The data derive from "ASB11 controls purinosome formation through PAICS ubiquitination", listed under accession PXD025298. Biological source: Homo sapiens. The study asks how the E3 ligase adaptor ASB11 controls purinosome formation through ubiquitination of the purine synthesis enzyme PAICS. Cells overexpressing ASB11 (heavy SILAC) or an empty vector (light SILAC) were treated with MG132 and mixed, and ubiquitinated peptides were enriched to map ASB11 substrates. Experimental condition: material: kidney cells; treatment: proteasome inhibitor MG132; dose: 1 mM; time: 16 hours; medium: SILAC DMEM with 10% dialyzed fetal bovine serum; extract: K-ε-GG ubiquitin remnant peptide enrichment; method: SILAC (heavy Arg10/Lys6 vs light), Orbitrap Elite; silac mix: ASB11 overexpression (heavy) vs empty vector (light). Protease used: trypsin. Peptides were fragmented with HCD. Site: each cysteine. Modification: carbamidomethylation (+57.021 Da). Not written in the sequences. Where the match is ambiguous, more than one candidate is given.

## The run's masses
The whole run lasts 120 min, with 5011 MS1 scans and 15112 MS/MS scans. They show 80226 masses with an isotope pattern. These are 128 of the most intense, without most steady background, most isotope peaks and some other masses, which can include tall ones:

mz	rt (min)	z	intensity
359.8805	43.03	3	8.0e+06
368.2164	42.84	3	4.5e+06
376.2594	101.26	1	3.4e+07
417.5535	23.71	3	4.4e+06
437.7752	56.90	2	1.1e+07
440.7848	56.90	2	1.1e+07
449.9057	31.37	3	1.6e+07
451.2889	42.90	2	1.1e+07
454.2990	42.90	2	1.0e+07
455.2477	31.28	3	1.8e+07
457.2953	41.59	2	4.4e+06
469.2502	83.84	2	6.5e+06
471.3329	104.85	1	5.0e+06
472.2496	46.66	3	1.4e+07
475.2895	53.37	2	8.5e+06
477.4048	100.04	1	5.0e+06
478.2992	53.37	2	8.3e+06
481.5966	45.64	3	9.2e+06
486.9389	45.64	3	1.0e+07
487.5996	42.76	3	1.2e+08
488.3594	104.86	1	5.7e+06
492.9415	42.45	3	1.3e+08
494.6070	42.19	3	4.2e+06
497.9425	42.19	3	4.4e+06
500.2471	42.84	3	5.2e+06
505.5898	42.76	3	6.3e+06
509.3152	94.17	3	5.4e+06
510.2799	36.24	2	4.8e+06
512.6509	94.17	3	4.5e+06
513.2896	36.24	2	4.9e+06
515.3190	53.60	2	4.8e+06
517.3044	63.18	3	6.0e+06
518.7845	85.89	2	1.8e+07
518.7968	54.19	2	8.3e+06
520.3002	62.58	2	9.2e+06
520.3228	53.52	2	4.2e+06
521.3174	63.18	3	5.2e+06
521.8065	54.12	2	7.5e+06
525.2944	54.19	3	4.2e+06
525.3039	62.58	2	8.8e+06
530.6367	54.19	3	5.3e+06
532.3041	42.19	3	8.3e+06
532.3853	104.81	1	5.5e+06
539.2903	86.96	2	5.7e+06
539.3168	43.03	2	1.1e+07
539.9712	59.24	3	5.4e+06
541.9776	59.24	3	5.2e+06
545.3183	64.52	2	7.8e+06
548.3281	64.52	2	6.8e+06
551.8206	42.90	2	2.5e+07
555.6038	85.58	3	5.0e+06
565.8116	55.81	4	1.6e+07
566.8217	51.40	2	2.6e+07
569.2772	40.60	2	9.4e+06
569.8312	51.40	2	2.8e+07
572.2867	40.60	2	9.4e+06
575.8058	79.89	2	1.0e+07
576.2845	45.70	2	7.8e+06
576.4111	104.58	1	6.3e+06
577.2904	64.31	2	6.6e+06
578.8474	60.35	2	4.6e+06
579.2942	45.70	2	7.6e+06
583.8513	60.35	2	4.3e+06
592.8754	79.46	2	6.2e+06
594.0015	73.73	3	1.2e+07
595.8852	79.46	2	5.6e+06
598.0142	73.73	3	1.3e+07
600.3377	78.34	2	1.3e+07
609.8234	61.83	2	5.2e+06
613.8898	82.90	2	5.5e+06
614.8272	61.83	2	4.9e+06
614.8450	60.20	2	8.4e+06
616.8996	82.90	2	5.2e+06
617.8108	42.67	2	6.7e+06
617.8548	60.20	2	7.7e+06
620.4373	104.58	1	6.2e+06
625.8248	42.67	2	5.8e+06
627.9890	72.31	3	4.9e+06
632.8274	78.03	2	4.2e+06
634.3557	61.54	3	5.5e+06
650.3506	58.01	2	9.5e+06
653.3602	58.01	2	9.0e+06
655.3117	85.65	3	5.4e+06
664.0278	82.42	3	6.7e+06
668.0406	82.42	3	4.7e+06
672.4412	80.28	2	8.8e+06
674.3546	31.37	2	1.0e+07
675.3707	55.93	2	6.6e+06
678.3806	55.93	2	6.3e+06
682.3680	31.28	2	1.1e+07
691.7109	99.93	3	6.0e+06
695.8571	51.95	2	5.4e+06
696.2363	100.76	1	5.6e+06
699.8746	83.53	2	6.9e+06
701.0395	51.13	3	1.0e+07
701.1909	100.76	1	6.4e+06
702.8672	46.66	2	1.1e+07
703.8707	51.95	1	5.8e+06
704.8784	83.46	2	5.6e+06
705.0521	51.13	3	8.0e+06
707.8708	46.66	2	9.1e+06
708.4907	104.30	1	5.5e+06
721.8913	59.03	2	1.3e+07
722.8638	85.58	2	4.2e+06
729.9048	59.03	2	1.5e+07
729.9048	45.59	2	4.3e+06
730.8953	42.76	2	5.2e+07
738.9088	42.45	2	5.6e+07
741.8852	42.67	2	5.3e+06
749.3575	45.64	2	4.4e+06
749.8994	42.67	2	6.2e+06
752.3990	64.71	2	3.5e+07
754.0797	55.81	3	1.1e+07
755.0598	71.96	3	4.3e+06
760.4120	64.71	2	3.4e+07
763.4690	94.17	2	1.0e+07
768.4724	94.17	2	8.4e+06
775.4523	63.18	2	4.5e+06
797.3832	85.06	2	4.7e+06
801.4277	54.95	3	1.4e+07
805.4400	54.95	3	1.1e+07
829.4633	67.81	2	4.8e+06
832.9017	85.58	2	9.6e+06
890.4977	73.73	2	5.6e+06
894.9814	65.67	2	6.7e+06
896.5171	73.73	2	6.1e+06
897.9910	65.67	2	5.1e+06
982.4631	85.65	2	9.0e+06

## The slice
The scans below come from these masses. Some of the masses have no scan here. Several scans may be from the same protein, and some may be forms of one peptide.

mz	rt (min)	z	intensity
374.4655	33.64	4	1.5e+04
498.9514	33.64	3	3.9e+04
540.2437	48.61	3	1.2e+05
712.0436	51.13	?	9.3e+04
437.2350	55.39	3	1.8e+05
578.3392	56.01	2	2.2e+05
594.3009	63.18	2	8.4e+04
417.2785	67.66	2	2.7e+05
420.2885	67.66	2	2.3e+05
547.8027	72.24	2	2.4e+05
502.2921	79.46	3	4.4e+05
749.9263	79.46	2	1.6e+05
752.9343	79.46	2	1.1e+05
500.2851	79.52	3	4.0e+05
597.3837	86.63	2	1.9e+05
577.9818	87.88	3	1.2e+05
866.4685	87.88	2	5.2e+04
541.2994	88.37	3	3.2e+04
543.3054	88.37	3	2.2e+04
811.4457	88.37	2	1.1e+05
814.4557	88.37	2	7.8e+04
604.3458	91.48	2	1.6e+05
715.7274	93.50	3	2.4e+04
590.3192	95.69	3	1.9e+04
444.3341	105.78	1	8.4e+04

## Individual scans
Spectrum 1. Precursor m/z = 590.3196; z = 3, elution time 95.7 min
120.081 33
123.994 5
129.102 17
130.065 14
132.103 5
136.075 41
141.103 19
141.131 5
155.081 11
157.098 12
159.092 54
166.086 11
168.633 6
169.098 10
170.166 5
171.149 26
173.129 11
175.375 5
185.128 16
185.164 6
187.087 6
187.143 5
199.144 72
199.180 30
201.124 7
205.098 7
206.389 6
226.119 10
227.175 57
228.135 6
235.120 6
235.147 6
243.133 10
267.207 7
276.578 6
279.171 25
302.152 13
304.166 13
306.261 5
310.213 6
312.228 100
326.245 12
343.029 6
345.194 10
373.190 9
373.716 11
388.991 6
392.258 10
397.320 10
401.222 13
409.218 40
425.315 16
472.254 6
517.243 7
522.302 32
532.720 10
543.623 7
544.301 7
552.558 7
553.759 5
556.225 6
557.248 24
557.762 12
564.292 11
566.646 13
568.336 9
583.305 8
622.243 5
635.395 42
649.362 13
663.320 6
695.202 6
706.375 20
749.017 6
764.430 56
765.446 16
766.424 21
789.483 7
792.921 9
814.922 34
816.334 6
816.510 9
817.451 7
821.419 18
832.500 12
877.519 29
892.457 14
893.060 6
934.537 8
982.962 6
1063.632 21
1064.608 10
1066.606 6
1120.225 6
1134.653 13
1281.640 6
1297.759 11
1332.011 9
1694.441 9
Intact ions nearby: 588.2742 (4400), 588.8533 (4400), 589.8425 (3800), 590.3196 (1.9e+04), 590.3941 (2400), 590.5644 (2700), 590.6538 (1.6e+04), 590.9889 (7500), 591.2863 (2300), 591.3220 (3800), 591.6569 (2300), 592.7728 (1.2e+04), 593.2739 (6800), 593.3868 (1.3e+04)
Sequence: APGFVYAWLELISHR[+10.0083]
Probability: 99%
Explained peaks: y6 = 764.430, imm. W = 159.092, y5 = 635.395, imm. Y = 136.075, y3 = 409.218, imm. F = 120.081, y4 = 522.302, y7 = 877.519, y8 = 1063.632, b7 = 706.375, a2 = 141.103, y1 = 185.128, y6 M+1 = 765.446, b8 = 892.457, y14 3+ = 566.646, y9 = 1134.653, int(PGFV) = 401.222, int(GFV) = 304.166, int(PGF) = 302.152, y10 2+ = 649.362, int(PGFVY) = 564.292, y6-H2O 2+ = 373.716, b2 = 169.098, a4 = 345.194, b3 = 226.119, b14 2+ = 792.921, b4 = 373.190, b5 = 472.254

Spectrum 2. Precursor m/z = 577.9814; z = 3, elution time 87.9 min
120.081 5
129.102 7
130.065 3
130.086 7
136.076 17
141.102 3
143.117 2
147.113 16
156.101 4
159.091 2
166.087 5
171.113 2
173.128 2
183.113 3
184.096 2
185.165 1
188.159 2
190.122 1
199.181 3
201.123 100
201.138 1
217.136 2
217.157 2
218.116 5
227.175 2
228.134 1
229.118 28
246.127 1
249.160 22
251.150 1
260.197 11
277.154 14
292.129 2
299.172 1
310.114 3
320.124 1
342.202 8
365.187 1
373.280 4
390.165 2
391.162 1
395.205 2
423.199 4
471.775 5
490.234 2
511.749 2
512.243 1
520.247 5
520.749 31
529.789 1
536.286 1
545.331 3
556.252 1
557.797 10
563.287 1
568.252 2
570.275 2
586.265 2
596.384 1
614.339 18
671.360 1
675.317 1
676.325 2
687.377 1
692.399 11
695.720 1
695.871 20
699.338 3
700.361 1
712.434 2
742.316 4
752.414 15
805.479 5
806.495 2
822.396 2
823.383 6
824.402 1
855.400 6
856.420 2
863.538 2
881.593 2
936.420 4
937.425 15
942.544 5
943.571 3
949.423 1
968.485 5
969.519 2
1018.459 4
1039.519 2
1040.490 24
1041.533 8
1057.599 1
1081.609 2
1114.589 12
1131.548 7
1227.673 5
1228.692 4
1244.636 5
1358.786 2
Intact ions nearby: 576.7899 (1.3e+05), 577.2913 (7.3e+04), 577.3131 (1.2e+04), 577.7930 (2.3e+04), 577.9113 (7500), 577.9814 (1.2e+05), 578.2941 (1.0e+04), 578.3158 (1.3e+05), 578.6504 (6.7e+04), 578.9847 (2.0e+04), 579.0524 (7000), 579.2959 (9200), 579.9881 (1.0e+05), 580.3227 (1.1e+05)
Sequence: DILYIGDHIFGDILK
Probability: 99%
Explained peaks: a2 = 201.123, b2 = 229.118, int(LY-CO) = 249.160, y12 2+ = 695.871, y11 2+ = 614.339, imm. Y = 136.076, y1 = 147.113, y13 2+ = 752.414, int(LY) = 277.154, y10 = 1114.589, y6 = 692.399, y2 = 260.197, y10 2+ = 557.797, b3 = 342.202, y1-NH3 = 130.086, y1-H2O = 129.102, y7 = 805.479, imm. F = 120.081, y8 2+ = 471.775, b11 = 1244.636, y11 = 1227.673, y8 = 942.544, int(IGDH) = 423.199, y11 M+1 = 1228.692, y3 = 373.280, y5 = 545.331, int(IL-CO) = 199.181, int(GDH) = 310.114, int(IG) = 171.113, int(IG-CO) = 143.117, int(IL) = 227.175, y7 M+1 = 806.495, int(FGD) = 320.124, int(HI) = 251.150

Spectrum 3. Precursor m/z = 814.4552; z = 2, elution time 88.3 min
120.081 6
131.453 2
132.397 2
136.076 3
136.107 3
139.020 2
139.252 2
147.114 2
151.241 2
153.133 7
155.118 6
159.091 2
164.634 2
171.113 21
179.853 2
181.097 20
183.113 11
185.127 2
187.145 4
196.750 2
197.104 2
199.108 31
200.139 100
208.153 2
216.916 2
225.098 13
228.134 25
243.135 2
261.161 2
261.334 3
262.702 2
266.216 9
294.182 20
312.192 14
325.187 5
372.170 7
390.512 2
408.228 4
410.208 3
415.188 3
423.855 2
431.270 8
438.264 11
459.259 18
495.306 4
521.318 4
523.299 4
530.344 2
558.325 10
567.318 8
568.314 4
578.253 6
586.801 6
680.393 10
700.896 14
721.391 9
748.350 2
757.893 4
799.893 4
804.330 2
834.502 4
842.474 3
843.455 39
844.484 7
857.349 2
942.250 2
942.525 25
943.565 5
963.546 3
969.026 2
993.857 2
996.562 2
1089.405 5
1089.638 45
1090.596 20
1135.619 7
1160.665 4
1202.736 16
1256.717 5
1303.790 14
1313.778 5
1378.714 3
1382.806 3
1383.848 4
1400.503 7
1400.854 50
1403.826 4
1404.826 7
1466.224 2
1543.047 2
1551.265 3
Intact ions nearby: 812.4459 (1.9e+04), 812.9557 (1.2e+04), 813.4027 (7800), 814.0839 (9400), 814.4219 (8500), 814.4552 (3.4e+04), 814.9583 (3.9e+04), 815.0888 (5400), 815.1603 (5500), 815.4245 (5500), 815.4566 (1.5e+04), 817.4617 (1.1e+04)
Sequence: NLPTIFVYLEGDIK[+6.0201]
Probability: 99%
Explained peaks: a2 = 200.139, y7 = 843.455, y8 = 942.525, b2 = 228.134, int(LPT-H2O) = 294.182, int(PTIF) = 459.259, int(LPT) = 312.192, y12 2+ = 700.896, y4 = 438.264, int(PTIFV) = 558.325, y6 = 680.393, int(PTIFVY) = 721.391, y2 = 266.216, y1 = 153.133, imm. F = 120.081, b3 = 325.187, int(IFVY) = 523.299, b4-H2O = 408.228, int(FVY) = 410.208, y1-NH3 = 136.107, int(LEGD) = 415.188, imm. Y = 136.076

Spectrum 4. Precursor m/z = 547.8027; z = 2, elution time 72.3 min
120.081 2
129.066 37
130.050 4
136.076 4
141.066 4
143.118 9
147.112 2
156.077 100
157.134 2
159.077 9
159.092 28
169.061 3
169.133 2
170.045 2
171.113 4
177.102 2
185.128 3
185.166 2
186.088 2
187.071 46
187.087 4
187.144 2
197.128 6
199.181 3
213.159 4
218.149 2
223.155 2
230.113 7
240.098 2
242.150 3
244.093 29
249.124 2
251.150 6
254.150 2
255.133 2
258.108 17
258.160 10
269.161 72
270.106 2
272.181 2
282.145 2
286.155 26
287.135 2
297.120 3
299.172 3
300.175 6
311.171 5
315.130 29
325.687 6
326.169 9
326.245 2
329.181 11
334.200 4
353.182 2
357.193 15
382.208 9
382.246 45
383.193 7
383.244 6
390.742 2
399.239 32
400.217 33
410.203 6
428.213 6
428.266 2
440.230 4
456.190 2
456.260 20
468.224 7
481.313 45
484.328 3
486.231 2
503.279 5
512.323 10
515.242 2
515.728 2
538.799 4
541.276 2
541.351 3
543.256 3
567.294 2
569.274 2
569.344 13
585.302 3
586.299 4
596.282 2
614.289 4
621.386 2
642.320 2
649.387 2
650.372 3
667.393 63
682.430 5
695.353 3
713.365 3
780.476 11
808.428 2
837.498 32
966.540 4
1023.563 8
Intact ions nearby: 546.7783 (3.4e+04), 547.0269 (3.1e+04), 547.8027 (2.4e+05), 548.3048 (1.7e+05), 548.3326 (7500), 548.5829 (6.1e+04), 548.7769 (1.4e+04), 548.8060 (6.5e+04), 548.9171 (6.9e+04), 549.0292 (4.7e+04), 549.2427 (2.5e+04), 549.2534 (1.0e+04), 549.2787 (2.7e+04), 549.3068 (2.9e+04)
Sequence: AGEGLWVILH
Probability: 99%
Explained peaks: y1 = 156.077, y2 = 269.161, y5 = 667.393, int(GE) = 187.071, y3 = 382.246, y4 = 481.313, b2 = 129.066, a5 = 400.217, y7 = 837.498, int(LWV) = 399.239, int(GEG) = 244.093, b4 = 315.130, imm. W = 159.092, int(WV) = 286.155, int(GLWV) = 456.260, b3 = 258.108, int(GLW) = 357.193, y6 = 780.476, int(WV-CO) = 258.160, int(LWVI) = 512.323, int(GE-CO) = 159.077, int(GL-CO) = 143.118, y9 = 1023.563, a3 = 230.113, b5 = 428.213, int(LW) = 300.175, b5-H2O = 410.203, y3 M+1 = 383.244, y2-H2O = 251.150, y9-H2O 2+ = 503.279, int(GL) = 171.113, int(VI) = 213.159, y5 2+ = 334.200, b6 = 614.289, prec-H2O 2+ = 538.799, a6 = 586.299, y8 = 966.540, b4-H2O = 297.120, int(GE-H2O) = 169.061, b7-H2O = 695.353, b7 = 713.365, b6-H2O = 596.282, a4 = 287.135, int(VI-CO) = 185.166, int(EGLW) = 486.231, b3-H2O = 240.098, y6 2+ = 390.742, int(VIL) = 326.245, b8-H2O = 808.428

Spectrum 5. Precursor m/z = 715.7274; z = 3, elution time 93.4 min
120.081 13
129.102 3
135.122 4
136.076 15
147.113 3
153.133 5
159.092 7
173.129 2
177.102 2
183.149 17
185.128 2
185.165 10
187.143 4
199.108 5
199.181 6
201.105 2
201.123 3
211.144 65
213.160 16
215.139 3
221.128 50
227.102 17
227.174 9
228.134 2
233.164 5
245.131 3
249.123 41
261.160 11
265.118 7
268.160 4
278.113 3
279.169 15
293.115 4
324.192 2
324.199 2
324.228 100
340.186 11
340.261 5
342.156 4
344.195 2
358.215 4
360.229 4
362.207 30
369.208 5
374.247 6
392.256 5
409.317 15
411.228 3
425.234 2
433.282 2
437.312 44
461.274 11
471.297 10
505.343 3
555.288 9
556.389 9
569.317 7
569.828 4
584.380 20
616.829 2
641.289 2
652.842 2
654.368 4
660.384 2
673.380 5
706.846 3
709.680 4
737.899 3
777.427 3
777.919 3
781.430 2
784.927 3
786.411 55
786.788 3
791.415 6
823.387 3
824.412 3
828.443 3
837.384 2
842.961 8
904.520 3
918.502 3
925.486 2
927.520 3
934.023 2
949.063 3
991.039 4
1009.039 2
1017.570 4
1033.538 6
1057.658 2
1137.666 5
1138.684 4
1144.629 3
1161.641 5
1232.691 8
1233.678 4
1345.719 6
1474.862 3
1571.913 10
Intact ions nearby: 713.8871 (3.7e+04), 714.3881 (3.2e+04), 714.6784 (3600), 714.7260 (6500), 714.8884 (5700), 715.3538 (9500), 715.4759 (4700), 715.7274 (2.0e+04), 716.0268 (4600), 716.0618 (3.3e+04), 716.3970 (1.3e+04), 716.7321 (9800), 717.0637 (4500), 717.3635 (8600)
Sequence: TFLVIPELAQELHVWTDK[+6.0201]
Probability: 99%
Explained peaks: y13 2+ = 786.411, a2 = 221.128, b2 = 249.123, b3 = 362.207, imm. F = 120.081, int(IPE) = 340.186, b4 = 461.274, y4 = 555.288, y14 2+ = 842.961, imm. W = 159.092, y6 = 791.415, y8 = 1033.538, y11 = 1345.719, y1 = 153.133, y11 2+ = 673.380, y3 = 369.208, y2 = 268.160, y5 = 654.368, y1-H2O = 135.122, int(FLV) = 360.229, y7 = 904.520, y13-NH3 2+ = 777.919, y12 2+ = 737.899, int(PELA) = 411.228, y13-H2O 2+ = 777.427, a4 = 433.282, y10 2+ = 616.829, b3-H2O = 344.195

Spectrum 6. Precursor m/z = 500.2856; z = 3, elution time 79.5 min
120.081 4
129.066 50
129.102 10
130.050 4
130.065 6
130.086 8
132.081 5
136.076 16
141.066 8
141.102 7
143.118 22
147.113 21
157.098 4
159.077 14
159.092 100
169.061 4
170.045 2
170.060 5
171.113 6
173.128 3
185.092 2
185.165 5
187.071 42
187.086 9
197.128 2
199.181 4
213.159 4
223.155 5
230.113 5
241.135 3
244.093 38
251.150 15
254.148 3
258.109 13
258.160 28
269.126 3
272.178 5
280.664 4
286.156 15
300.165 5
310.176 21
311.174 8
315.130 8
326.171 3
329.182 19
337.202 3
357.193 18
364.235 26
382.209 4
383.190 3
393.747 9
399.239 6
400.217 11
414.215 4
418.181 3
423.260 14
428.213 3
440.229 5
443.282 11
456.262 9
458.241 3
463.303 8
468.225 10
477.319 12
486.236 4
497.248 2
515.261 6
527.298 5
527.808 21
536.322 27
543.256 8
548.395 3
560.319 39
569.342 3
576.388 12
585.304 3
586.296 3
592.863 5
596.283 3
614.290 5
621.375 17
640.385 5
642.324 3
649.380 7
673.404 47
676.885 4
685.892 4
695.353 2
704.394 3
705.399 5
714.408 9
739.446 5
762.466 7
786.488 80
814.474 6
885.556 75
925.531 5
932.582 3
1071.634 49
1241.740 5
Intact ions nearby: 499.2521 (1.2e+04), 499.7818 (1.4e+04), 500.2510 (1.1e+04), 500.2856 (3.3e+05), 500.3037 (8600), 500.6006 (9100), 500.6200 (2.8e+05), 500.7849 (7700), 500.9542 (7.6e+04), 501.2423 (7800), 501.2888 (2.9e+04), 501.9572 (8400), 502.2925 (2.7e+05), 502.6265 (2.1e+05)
Compared with scan 4, this peptide measures about 404.24 Da heavier. Shared peaks include that scan's b2, b3, b4, b5 and b6. Shifted by that mass: scan 4's y1 to 560.319 (y4 here), y2 to 673.404 (y5 here), y3 to 786.488 (y6 here), y4 to 885.556 (y7 here), y5 to 1071.634 (y8 here).
Sequence: AGEGLWVILHLYK
Probability: 99%
Explained peaks: imm. W = 159.092, y6 = 786.488, y7 = 885.556, b2 = 129.066, y8 = 1071.634, y5 = 673.404, int(GE) = 187.071, y4 = 560.319, int(GEG) = 244.093, int(WV-CO) = 258.160, y8 2+ = 536.322, int(ILH) = 364.235, int(GL-CO) = 143.118, y1 = 147.113, y8-NH3 2+ = 527.808, y2 = 310.176, int(GLW) = 357.193, y10 2+ = 621.375, imm. Y = 136.076, int(LH) = 251.150, int(WV) = 286.156, y3 = 423.260, int(GE-CO) = 159.077, b3 = 258.109, int(ILHL) = 477.319, a5 = 400.217, y7 2+ = 443.282, y1-H2O = 129.102, y6 2+ = 393.747, int(GLWV) = 456.262, y12 2+ = 714.408, y1-NH3 = 130.086, b4 = 315.130, y2 M+1 = 311.174, int(VILH) = 463.303, int(GL) = 171.113, int(LWV) = 399.239, b6 = 614.290, y12-H2O 2+ = 705.399, int(LW-CO) = 272.178, int(VI-CO) = 185.165, int(LW) = 300.165, a3 = 230.113, y10 = 1241.740, y9 2+ = 592.863, int(LH-CO) = 223.155, int(LHLY) = 527.298, int(HLY) = 414.215, int(VI) = 213.159, int(GE-H2O) = 169.061, int(EGLW) = 486.236, y4 2+ = 280.664, y11 2+ = 685.892, a6 = 586.296, b6-H2O = 596.283, b5 = 428.213, y5 2+ = 337.202, b7-H2O = 695.353

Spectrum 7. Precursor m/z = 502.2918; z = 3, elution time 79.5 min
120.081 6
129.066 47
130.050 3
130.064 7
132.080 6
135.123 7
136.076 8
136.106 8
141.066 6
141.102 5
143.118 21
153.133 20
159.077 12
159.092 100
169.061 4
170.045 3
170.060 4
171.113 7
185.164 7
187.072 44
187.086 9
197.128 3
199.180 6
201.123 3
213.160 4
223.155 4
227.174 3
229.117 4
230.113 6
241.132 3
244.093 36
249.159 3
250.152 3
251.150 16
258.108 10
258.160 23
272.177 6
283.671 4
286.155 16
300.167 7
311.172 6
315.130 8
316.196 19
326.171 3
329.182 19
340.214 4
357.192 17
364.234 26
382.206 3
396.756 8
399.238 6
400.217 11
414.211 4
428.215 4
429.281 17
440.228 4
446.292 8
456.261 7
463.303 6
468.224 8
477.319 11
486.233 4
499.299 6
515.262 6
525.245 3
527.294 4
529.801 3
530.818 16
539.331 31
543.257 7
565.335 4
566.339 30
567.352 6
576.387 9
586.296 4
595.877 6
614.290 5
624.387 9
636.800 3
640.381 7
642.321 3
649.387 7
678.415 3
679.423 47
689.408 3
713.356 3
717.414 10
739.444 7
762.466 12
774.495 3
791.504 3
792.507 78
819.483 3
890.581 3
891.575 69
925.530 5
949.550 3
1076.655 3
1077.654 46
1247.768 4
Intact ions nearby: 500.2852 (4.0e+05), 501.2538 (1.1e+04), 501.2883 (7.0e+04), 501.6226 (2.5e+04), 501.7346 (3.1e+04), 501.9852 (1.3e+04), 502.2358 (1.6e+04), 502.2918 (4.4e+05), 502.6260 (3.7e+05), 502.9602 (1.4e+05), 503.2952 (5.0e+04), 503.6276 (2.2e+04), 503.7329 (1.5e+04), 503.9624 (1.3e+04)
Against scan 6, this peptide measures about 6.02 Da heavier. Recurring here: scan 6's b2, b3, b4, b5 and b6. Moved by the same mass, divided by the ion's charge: that scan's y1 to 153.133, y2 to 316.196, y3 to 429.281, y4 to 566.339, y4 2+ to 283.671.
Sequence: AGEGLWVILHLYK[+6.0201]
Probability: 99%
Explained peaks: imm. W = 159.092, y6 = 792.507, y7 = 891.575, b2 = 129.066, y5 = 679.423, y8 = 1077.654, int(GE) = 187.072, int(GEG) = 244.093, y8 2+ = 539.331, y4 = 566.339, int(ILH) = 364.234, int(WV-CO) = 258.160, int(GL-CO) = 143.118, y1 = 153.133, y2 = 316.196, y3 = 429.281, int(GLW) = 357.192, int(LH) = 251.150, y8-NH3 2+ = 530.818, int(WV) = 286.155, int(GE-CO) = 159.077, a5 = 400.217, int(ILHL) = 477.319, y12 2+ = 717.414, b3 = 258.108, y10 2+ = 624.387, y6 2+ = 396.756, imm. Y = 136.076, y1-NH3 = 136.106, b4 = 315.130, y7 2+ = 446.292, int(LW) = 300.167, int(GLWV) = 456.261, int(VI-CO) = 185.164, y1-H2O = 135.123, int(GL) = 171.113, int(LWV) = 399.238, int(VILH) = 463.303, y9 2+ = 595.877, int(LW-CO) = 272.177, int(IL-CO) = 199.180, a3 = 230.113, y4 M+1 = 567.352, b6 = 614.290, int(LH-CO) = 223.155, int(EGLW) = 486.233, b5 = 428.215, a6 = 586.296, y10 = 1247.768, int(GE-H2O) = 169.061, int(VI) = 213.160, int(HLY) = 414.211, y5 2+ = 340.214, y4 2+ = 283.671, int(LHLY) = 527.294, b7 = 713.356, int(IL) = 227.174

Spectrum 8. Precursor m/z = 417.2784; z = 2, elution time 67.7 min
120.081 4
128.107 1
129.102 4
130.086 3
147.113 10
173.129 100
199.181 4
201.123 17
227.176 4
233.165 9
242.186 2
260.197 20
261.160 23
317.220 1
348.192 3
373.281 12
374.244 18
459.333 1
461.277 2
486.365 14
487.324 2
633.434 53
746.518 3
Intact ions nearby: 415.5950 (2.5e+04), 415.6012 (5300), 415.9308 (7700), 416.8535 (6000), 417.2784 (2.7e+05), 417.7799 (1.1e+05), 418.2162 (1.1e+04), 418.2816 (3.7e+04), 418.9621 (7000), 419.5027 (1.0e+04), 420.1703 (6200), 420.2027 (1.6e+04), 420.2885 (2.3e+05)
Sequence: SLFLIIK
Probability: 50%
Other possibilities: SLFILLK (50%)
Explained peaks under the best match: a2 = 173.129, y5 = 633.434, int(LF) = 261.160, y2 = 260.197, int(LFL) = 374.244, b2 = 201.123, y4 = 486.365, y3 = 373.281, y1 = 147.113, int(LF-CO) = 233.165, int(LI) = 227.176, int(LI-CO) = 199.181, y1-H2O = 129.102, imm. F = 120.081, b3 = 348.192, y6 = 746.518, y1-NH3 = 130.086, int(LFLI) = 487.324, y2-H2O = 242.186, b4 = 461.277, y5 2+ = 317.220

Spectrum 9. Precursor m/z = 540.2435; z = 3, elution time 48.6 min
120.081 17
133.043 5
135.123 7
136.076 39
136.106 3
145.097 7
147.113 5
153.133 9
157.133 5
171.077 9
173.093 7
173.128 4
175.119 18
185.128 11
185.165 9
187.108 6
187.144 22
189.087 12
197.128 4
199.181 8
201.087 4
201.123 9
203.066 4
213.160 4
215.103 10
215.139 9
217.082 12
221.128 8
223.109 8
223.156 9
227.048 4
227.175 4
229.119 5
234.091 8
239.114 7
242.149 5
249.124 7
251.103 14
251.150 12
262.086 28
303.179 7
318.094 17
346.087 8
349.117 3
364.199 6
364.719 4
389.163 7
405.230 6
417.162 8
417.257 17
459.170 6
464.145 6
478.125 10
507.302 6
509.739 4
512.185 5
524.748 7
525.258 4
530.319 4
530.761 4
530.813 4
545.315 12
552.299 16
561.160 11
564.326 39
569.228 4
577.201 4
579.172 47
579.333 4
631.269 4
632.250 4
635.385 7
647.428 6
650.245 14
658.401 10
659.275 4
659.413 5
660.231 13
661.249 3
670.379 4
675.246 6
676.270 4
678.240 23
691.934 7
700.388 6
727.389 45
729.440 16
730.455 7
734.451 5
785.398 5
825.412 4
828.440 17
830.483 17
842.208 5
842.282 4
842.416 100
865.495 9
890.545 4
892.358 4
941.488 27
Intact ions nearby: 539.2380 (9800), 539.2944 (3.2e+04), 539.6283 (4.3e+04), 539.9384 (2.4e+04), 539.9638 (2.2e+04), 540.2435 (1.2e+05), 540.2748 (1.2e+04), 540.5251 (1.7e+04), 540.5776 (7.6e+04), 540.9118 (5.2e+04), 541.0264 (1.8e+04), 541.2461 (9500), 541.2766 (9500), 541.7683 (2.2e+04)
Sequence: TCSDDVVDYFK[+114.0429]R
Probability: 99%
Explained peaks: y5 = 842.416, b5 = 579.172, y4 = 727.389, y3 = 564.326, imm. Y = 136.076, b2 = 262.086, y6 = 941.488, b6 = 678.240, y1 = 175.119, imm. F = 120.081, y2 = 417.257, int(SDD) = 318.094, a6 = 650.245, b6-H2O = 660.231, b5-H2O = 561.160, int(DV) = 215.103, int(CSDD) = 478.125, a2 = 234.091, int(SDDV) = 417.162, b4 = 464.145, int(DV-CO) = 187.108, y4 2+ = 364.199, imm. C(cam) = 133.043, int(SD) = 203.066, b3 = 349.117

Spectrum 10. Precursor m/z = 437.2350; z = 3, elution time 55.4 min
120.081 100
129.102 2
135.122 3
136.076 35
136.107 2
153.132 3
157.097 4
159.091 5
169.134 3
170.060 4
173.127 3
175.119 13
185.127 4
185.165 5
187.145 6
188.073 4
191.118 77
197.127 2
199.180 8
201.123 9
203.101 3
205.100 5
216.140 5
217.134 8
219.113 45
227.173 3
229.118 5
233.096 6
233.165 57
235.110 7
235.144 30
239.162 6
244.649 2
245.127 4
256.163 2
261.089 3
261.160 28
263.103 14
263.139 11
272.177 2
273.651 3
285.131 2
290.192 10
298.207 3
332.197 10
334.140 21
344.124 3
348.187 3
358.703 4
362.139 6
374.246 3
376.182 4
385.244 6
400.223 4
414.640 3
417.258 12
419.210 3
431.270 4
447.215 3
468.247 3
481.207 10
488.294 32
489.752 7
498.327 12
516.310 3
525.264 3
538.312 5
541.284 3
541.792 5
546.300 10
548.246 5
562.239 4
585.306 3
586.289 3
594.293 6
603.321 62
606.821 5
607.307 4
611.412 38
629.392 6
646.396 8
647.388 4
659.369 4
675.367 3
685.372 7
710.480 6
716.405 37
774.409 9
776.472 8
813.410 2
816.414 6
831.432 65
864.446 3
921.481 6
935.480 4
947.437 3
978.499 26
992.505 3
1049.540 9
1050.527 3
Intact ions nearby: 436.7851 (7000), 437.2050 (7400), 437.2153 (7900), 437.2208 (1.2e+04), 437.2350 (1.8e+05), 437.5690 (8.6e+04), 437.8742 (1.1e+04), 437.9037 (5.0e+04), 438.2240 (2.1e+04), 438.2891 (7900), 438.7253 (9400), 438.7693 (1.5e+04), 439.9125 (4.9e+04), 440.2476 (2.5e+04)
Sequence: IFAFDLDAK[+114.0429]R
Probability: 99%
Explained peaks: imm. F = 120.081, int(FA-CO) = 191.118, y6 = 831.432, y4 = 603.321, a2 = 233.165, int(FA) = 219.113, y5 = 716.405, y3 = 488.294, b2 = 261.160, y7 = 978.499, int(AFD) = 334.140, int(FD) = 263.103, y1 = 175.119, y2 = 417.258, b3 = 332.197, int(FAFD) = 481.207, y8 = 1049.540, int(DL-CO) = 201.123, int(FD-CO) = 235.110, y7 2+ = 489.752, b5 = 594.293, int(DL) = 229.118, int(FDL) = 376.182, y5 2+ = 358.703, y4-NH3 = 586.289, y4-H2O = 585.306, y8 M+1 = 1050.527, y3 2+ = 244.649

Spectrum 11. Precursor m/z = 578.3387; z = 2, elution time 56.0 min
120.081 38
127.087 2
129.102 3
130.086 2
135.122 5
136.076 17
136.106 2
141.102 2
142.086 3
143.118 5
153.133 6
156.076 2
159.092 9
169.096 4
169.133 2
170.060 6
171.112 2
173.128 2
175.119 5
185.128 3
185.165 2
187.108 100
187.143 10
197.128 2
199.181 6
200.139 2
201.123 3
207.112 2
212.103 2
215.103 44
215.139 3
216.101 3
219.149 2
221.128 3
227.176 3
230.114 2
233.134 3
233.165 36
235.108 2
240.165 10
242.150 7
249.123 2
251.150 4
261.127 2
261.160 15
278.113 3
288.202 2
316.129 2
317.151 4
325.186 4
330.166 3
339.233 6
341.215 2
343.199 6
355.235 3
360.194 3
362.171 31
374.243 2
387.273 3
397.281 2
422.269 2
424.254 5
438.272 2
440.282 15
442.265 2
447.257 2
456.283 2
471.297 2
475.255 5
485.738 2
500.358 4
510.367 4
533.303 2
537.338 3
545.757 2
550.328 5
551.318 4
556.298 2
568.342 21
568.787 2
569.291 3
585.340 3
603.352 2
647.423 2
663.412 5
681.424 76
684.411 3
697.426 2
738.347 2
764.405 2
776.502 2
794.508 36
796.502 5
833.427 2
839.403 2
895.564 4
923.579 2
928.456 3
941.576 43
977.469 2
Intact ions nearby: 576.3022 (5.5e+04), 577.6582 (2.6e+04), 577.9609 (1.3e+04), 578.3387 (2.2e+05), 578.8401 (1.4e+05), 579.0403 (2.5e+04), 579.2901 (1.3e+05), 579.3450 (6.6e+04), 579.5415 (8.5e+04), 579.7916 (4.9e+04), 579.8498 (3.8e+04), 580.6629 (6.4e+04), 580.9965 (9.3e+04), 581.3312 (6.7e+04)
Sequence: DVFIIQTVSK[+6.0201]
Probability: 99%
Explained peaks: a2 = 187.108, y6 = 681.424, b2 = 215.103, y8 = 941.576, imm. F = 120.081, y7 = 794.508, int(FI-CO) = 233.165, b3 = 362.171, y5 = 568.342, int(FI) = 261.160, y4 = 440.282, y2 = 240.165, int(IQ) = 242.150, y1 = 153.133, int(IQT) = 343.199, int(II-CO) = 199.181, y3 = 339.233, y6-H2O = 663.412, y1-H2O = 135.122, y5-H2O = 550.328, b4 = 475.255, y5-NH3 = 551.318, int(IQT-H2O) = 325.186, int(II) = 227.176, int(IIQ) = 355.235, int(TV) = 201.123, y8 2+ = 471.297, int(IIQT) = 456.283, y1-NH3 = 136.106, int(TV-CO) = 173.128, int(QT) = 230.114, y7-H2O = 776.502, int(FII) = 374.243, y6 2+ = 341.215, y4-H2O = 422.269, int(IQTV) = 442.265, a4 = 447.257, int(QT-H2O) = 212.103

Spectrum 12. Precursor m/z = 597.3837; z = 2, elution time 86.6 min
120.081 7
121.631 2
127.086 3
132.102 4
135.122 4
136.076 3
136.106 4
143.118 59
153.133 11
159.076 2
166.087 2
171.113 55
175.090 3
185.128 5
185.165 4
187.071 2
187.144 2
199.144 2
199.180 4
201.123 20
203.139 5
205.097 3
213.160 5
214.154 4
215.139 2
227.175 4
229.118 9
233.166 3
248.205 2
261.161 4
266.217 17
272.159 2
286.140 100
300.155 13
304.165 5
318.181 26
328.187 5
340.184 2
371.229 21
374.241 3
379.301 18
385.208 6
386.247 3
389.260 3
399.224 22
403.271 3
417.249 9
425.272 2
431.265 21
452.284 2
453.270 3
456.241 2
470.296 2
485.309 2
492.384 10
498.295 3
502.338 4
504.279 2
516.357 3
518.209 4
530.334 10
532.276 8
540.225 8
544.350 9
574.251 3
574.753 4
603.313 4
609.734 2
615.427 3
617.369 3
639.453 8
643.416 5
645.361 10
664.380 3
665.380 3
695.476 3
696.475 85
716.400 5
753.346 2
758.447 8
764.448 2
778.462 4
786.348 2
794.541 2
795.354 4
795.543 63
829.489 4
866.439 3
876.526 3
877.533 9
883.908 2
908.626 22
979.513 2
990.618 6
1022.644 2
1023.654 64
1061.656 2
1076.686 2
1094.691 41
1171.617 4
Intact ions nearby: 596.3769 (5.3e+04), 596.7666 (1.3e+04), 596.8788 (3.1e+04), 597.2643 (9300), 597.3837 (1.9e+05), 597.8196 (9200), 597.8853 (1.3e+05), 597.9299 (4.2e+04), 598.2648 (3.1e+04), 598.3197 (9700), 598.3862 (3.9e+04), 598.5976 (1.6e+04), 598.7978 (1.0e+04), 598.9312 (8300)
Sequence: VADLVGFLLLK[+6.0201]
Probability: 99%
Explained peaks: b3 = 286.140, y6 = 696.475, y9 = 1023.654, y7 = 795.543, a2 = 143.118, b2 = 171.113, y10 = 1094.691, int(GFL) = 318.181, y8 = 908.626, b4 = 399.224, a4 = 371.229, int(GFLL) = 431.265, int(DL-CO) = 201.123, y3 = 379.301, y2 = 266.217, int(ADL) = 300.155, y1 = 153.133, y4 = 492.384, int(LVGF) = 417.249, int(DL) = 229.118, y5 = 639.453, imm. F = 120.081, int(DLVG) = 385.208, int(DLV) = 328.187, int(VGF) = 304.165, int(LV) = 213.160, int(LL) = 227.175, int(LL-CO) = 199.180, y1-H2O = 135.122, int(LV-CO) = 185.165, int(FL) = 261.161, y1-NH3 = 136.106, int(GF) = 205.097, int(FLL) = 374.241, int(FL-CO) = 233.166, b5 = 498.295, y10-H2O = 1076.686, int(AD) = 187.071, a5 = 470.296, y2-H2O = 248.205, int(AD-CO) = 159.076

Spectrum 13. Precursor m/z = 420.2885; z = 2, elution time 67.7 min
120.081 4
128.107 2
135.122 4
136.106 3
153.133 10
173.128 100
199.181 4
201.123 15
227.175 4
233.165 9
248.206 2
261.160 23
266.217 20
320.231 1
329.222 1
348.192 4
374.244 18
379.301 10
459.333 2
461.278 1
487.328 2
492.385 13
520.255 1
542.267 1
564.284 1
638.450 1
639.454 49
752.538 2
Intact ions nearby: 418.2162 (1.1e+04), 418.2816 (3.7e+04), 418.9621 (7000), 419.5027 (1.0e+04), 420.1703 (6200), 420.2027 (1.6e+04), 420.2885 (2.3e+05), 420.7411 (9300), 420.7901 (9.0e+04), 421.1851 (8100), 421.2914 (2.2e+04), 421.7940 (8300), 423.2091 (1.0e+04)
Sequence: SLFLIIK[+6.0201]
Probability: 50%
Other possibilities: SLFILLK[+6.0201] (50%)
Explained peaks under the best match: a2 = 173.128, y5 = 639.454, int(LF) = 261.160, y2 = 266.217, int(LFL) = 374.244, b2 = 201.123, y4 = 492.385, y3 = 379.301, y1 = 153.133, int(LF-CO) = 233.165, int(LI) = 227.175, y1-H2O = 135.122, int(LI-CO) = 199.181, b3 = 348.192, imm. F = 120.081, y1-NH3 = 136.106, y6 = 752.538, int(LFLI) = 487.328, y2-H2O = 248.206, b4 = 461.278, y5 2+ = 320.231

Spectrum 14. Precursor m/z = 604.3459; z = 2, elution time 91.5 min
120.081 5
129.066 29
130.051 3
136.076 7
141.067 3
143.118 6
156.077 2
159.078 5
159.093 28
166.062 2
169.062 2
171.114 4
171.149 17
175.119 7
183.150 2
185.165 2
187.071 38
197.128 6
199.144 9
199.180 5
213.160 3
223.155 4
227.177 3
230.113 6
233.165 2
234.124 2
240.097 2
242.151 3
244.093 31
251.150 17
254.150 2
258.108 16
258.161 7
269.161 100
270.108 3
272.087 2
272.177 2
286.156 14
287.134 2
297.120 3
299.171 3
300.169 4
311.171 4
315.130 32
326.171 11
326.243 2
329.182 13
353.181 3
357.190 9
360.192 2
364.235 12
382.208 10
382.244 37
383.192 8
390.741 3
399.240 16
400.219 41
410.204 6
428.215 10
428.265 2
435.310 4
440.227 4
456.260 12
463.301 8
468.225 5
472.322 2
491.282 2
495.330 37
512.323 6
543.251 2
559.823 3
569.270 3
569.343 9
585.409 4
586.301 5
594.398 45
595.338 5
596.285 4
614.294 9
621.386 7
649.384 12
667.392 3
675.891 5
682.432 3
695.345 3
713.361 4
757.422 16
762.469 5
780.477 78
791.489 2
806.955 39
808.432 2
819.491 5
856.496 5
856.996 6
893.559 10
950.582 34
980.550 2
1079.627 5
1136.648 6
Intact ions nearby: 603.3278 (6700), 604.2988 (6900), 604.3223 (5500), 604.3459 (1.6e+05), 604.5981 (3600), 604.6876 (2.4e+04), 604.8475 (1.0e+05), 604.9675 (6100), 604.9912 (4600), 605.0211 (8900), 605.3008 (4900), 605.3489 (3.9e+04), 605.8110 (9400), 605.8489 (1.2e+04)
Against scan 4, the neutral mass is about 113.09 Da heavier. Recurring here: that scan's b2, b3, b4, b5, b6 and b7. Shifted by that mass: scan 4's y1 to 269.161 (y2 here), y2 to 382.244 (y3 here), y3 to 495.330 (y4 here), y4 to 594.398 (y5 here), y5 to 780.477 (y6 here).
Sequence: AGEGLWVILHL
Probability: 99%
Explained peaks: y2 = 269.161, y6 = 780.477, y5 = 594.398, a5 = 400.219, int(GE) = 187.071, y3 = 382.244, y4 = 495.330, y8 = 950.582, b4 = 315.130, int(GEG) = 244.093, b2 = 129.066, imm. W = 159.093, y2-H2O = 251.150, int(LWV) = 399.240, b3 = 258.108, int(WV) = 286.156, y3-H2O = 364.235, int(GLWV) = 456.260, y7 = 893.559, b5 = 428.215, int(GLW) = 357.190, b6 = 614.294, int(VILH) = 463.301, int(WV-CO) = 258.161, int(GL-CO) = 143.118, y10 = 1136.648, a3 = 230.113, int(LWVI) = 512.323, b5-H2O = 410.204, a6 = 586.301, y9 = 1079.627, prec-H2O 2+ = 595.338, int(GE-CO) = 159.078, int(IL-CO) = 199.180, b7 = 713.361, int(GL) = 171.114, int(LW) = 300.169, b6-H2O = 596.285, y10-H2O 2+ = 559.823, int(IL) = 227.177, b4-H2O = 297.120, int(VI) = 213.160, y6 2+ = 390.741, b7-H2O = 695.345, b8-H2O = 808.432, int(GE-H2O) = 169.062, int(VI-CO) = 185.165, b3-H2O = 240.097, int(LW-CO) = 272.177, a4 = 287.134, int(VIL) = 326.243

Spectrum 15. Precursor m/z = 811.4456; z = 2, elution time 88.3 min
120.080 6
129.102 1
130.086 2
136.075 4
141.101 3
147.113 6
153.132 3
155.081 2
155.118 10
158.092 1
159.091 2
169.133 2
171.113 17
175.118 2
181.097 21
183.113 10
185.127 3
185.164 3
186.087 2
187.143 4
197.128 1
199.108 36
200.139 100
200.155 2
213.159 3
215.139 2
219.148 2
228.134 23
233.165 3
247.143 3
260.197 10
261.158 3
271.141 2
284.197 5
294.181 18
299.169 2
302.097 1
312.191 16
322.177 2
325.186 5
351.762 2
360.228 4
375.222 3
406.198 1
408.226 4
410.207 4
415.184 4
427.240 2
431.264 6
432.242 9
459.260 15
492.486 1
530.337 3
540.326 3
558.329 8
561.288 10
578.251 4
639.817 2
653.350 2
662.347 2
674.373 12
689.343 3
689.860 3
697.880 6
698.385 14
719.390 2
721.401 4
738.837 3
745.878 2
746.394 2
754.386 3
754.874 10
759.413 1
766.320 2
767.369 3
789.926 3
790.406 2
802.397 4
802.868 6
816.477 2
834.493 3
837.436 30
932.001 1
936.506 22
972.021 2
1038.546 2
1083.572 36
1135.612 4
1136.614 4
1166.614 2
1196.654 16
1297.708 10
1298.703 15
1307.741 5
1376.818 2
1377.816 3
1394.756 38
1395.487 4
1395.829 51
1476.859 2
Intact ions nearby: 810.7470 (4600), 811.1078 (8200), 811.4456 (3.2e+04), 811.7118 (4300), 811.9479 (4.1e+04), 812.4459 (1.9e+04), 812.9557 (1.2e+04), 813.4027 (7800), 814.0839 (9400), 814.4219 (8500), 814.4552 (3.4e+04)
Against scan 3, this peptide measures about 6.02 Da lighter. Recurring here: that scan's b2 and b3. Moved by the same mass: that scan's y1 to 147.113, y2 to 260.197, y4 to 432.242, y6 to 674.373, y7 to 837.436.
Sequence: NLPTIFVYLEGDIK
Probability: 99%
Explained peaks: a2 = 200.139, y12 = 1394.756, y9 = 1083.572, int(PT) = 199.108, y7 = 837.436, b2 = 228.134, y8 = 936.506, int(PT-H2O) = 181.097, int(LPT-H2O) = 294.181, int(PT-CO) = 171.113, y10 = 1196.654, int(LPT) = 312.191, int(PTIF) = 459.260, y11 M+1 = 1298.703, y6 = 674.373, y11 = 1297.708, y2 = 260.197, y5 = 561.288, y4 = 432.242, int(PTIFV) = 558.329, y12 2+ = 697.880, imm. F = 120.080, y1 = 147.113, b3 = 325.186, int(LEGD) = 415.184, int(FVY) = 410.207, b4-H2O = 408.226, int(IFV) = 360.228, int(PTIFVY) = 721.401, int(TI-CO) = 187.143, imm. Y = 136.075, int(FV) = 247.143, y3 = 375.222, int(IF) = 261.158, int(IF-CO) = 233.165, y1-NH3 = 130.086, int(FV-CO) = 219.148, int(TI) = 215.139, int(EGD) = 302.097, int(YLE) = 406.198, y1-H2O = 129.102, int(TI-H2O) = 197.128

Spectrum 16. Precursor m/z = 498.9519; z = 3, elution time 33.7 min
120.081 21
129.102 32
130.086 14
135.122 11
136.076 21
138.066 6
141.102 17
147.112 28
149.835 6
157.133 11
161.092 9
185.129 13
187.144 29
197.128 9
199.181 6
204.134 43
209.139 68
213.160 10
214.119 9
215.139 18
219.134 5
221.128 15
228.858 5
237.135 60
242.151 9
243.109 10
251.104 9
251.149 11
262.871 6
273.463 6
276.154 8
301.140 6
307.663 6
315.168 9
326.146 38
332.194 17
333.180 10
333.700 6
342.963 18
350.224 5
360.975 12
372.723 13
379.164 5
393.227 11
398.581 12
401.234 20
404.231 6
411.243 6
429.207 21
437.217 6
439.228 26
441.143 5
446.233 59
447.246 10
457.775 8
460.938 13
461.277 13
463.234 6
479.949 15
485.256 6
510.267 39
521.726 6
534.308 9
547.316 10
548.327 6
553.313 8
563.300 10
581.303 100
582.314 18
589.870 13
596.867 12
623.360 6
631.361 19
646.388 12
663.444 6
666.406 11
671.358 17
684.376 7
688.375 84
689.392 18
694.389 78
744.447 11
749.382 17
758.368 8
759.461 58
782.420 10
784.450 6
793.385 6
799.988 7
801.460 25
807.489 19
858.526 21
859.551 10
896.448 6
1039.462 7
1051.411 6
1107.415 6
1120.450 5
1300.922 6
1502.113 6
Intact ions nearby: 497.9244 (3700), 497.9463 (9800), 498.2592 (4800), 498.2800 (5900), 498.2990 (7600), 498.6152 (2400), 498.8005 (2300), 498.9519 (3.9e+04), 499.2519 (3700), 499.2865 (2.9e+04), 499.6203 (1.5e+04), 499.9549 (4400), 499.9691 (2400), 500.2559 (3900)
Sequence: TSHLAALLK[+114.0429]NQGK
Probability: 99%
Explained peaks: b6 = 581.303, y5 = 688.375, b7 = 694.389, y4 = 446.233, y2 = 204.134, b5 = 510.267, b3 = 326.146, y1-H2O = 129.102, y1 = 147.112, b4 = 439.228, y6 = 801.460, y4-NH3 = 429.207, y6 2+ = 401.234, b6 M+1 = 582.314, y3 = 332.194, y5-NH3 = 671.358, y1-NH3 = 130.086, int(LA) = 185.129, int(LA-CO) = 157.133, int(HLAA) = 393.227, int(HL) = 251.149, int(NQ) = 243.109, b6-H2O = 563.300, y3-NH3 = 315.168, a2 = 161.092, a6 = 553.313, y7 2+ = 457.775
Apparently also in the isolation window: HVLVTLGEK [z=2] - b2 = 237.135, y2 = 276.154, y3 = 333.180, b3 = 350.224, y5 = 547.316, y7 = 759.461, y8 = 858.526

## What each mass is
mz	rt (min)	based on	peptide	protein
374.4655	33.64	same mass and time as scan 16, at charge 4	TSHLAALLK[+114.0429]NQGK	NSUN5 (or a close relative)
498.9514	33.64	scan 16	TSHLAALLK[+114.0429]NQGK	NSUN5 (or a close relative)
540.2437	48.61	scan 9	TCSDDVVDYFK[+114.0429]R	NSUN5
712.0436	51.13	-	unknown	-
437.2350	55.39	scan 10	IFAFDLDAK[+114.0429]R	NSUN5
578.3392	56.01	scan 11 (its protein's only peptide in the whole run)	DVFIIQTVSK[+6.0201]	PRPSAP2 (rests on one peptide)
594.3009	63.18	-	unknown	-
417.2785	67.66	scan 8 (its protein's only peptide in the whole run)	SLFLIIK (I or L uncertain)	OTOGL (or a close relative) (rests on one peptide)
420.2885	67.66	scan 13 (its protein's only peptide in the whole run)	SLFLIIK[+6.0201] (I or L uncertain)	OTOGL (or a close relative) (rests on one peptide)
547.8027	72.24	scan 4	AGEGLWVILH	PDCL3
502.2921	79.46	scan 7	AGEGLWVILHLYK[+6.0201]	PDCL3
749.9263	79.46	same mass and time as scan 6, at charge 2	AGEGLWVILHLYK	PDCL3
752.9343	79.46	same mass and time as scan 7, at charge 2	AGEGLWVILHLYK[+6.0201]	PDCL3
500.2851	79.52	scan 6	AGEGLWVILHLYK	PDCL3
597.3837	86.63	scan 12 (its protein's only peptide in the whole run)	VADLVGFLLLK[+6.0201]	MAGEA1 (rests on one peptide)
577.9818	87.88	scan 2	DILYIGDHIFGDILK	NT5C2 (or a close relative)
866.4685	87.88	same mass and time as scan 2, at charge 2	DILYIGDHIFGDILK	NT5C2 (or a close relative)
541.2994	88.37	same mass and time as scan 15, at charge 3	NLPTIFVYLEGDIK	PDCL3
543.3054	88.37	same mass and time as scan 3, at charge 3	NLPTIFVYLEGDIK[+6.0201]	PDCL3
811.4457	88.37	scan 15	NLPTIFVYLEGDIK	PDCL3
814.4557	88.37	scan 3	NLPTIFVYLEGDIK[+6.0201]	PDCL3
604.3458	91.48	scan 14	AGEGLWVILHL	PDCL3
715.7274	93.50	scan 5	TFLVIPELAQELHVWTDK[+6.0201]	NT5C2
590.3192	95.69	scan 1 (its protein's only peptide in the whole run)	APGFVYAWLELISHR[+10.0083]	CNOT1 (rests on one peptide)
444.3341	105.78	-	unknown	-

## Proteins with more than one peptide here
- Scans 2 and 5: 2 peptides of Cytosolic purine 5'-nucleotidase (NT5C2, P49902). These scans cover residues 345-359 and 368-385 of its 561 residues. 1 of the peptides could also come from a close relative.
- Scans 3, 4, 6, 7, 14 and 15: 4 peptides of Phosducin-like protein 3 (PDCL3, Q9H2J4). These scans cover residues 109-121 and 162-175 of its 239 residues.
- Scans 9, 10 and 16: 3 peptides of 28S rRNA (cytosine-C(5))-methyltransferase (NSUN5, Q96P11). These scans cover residues 145-156 and 241-263 of its 429 residues. 1 of the peptides could also come from a close relative.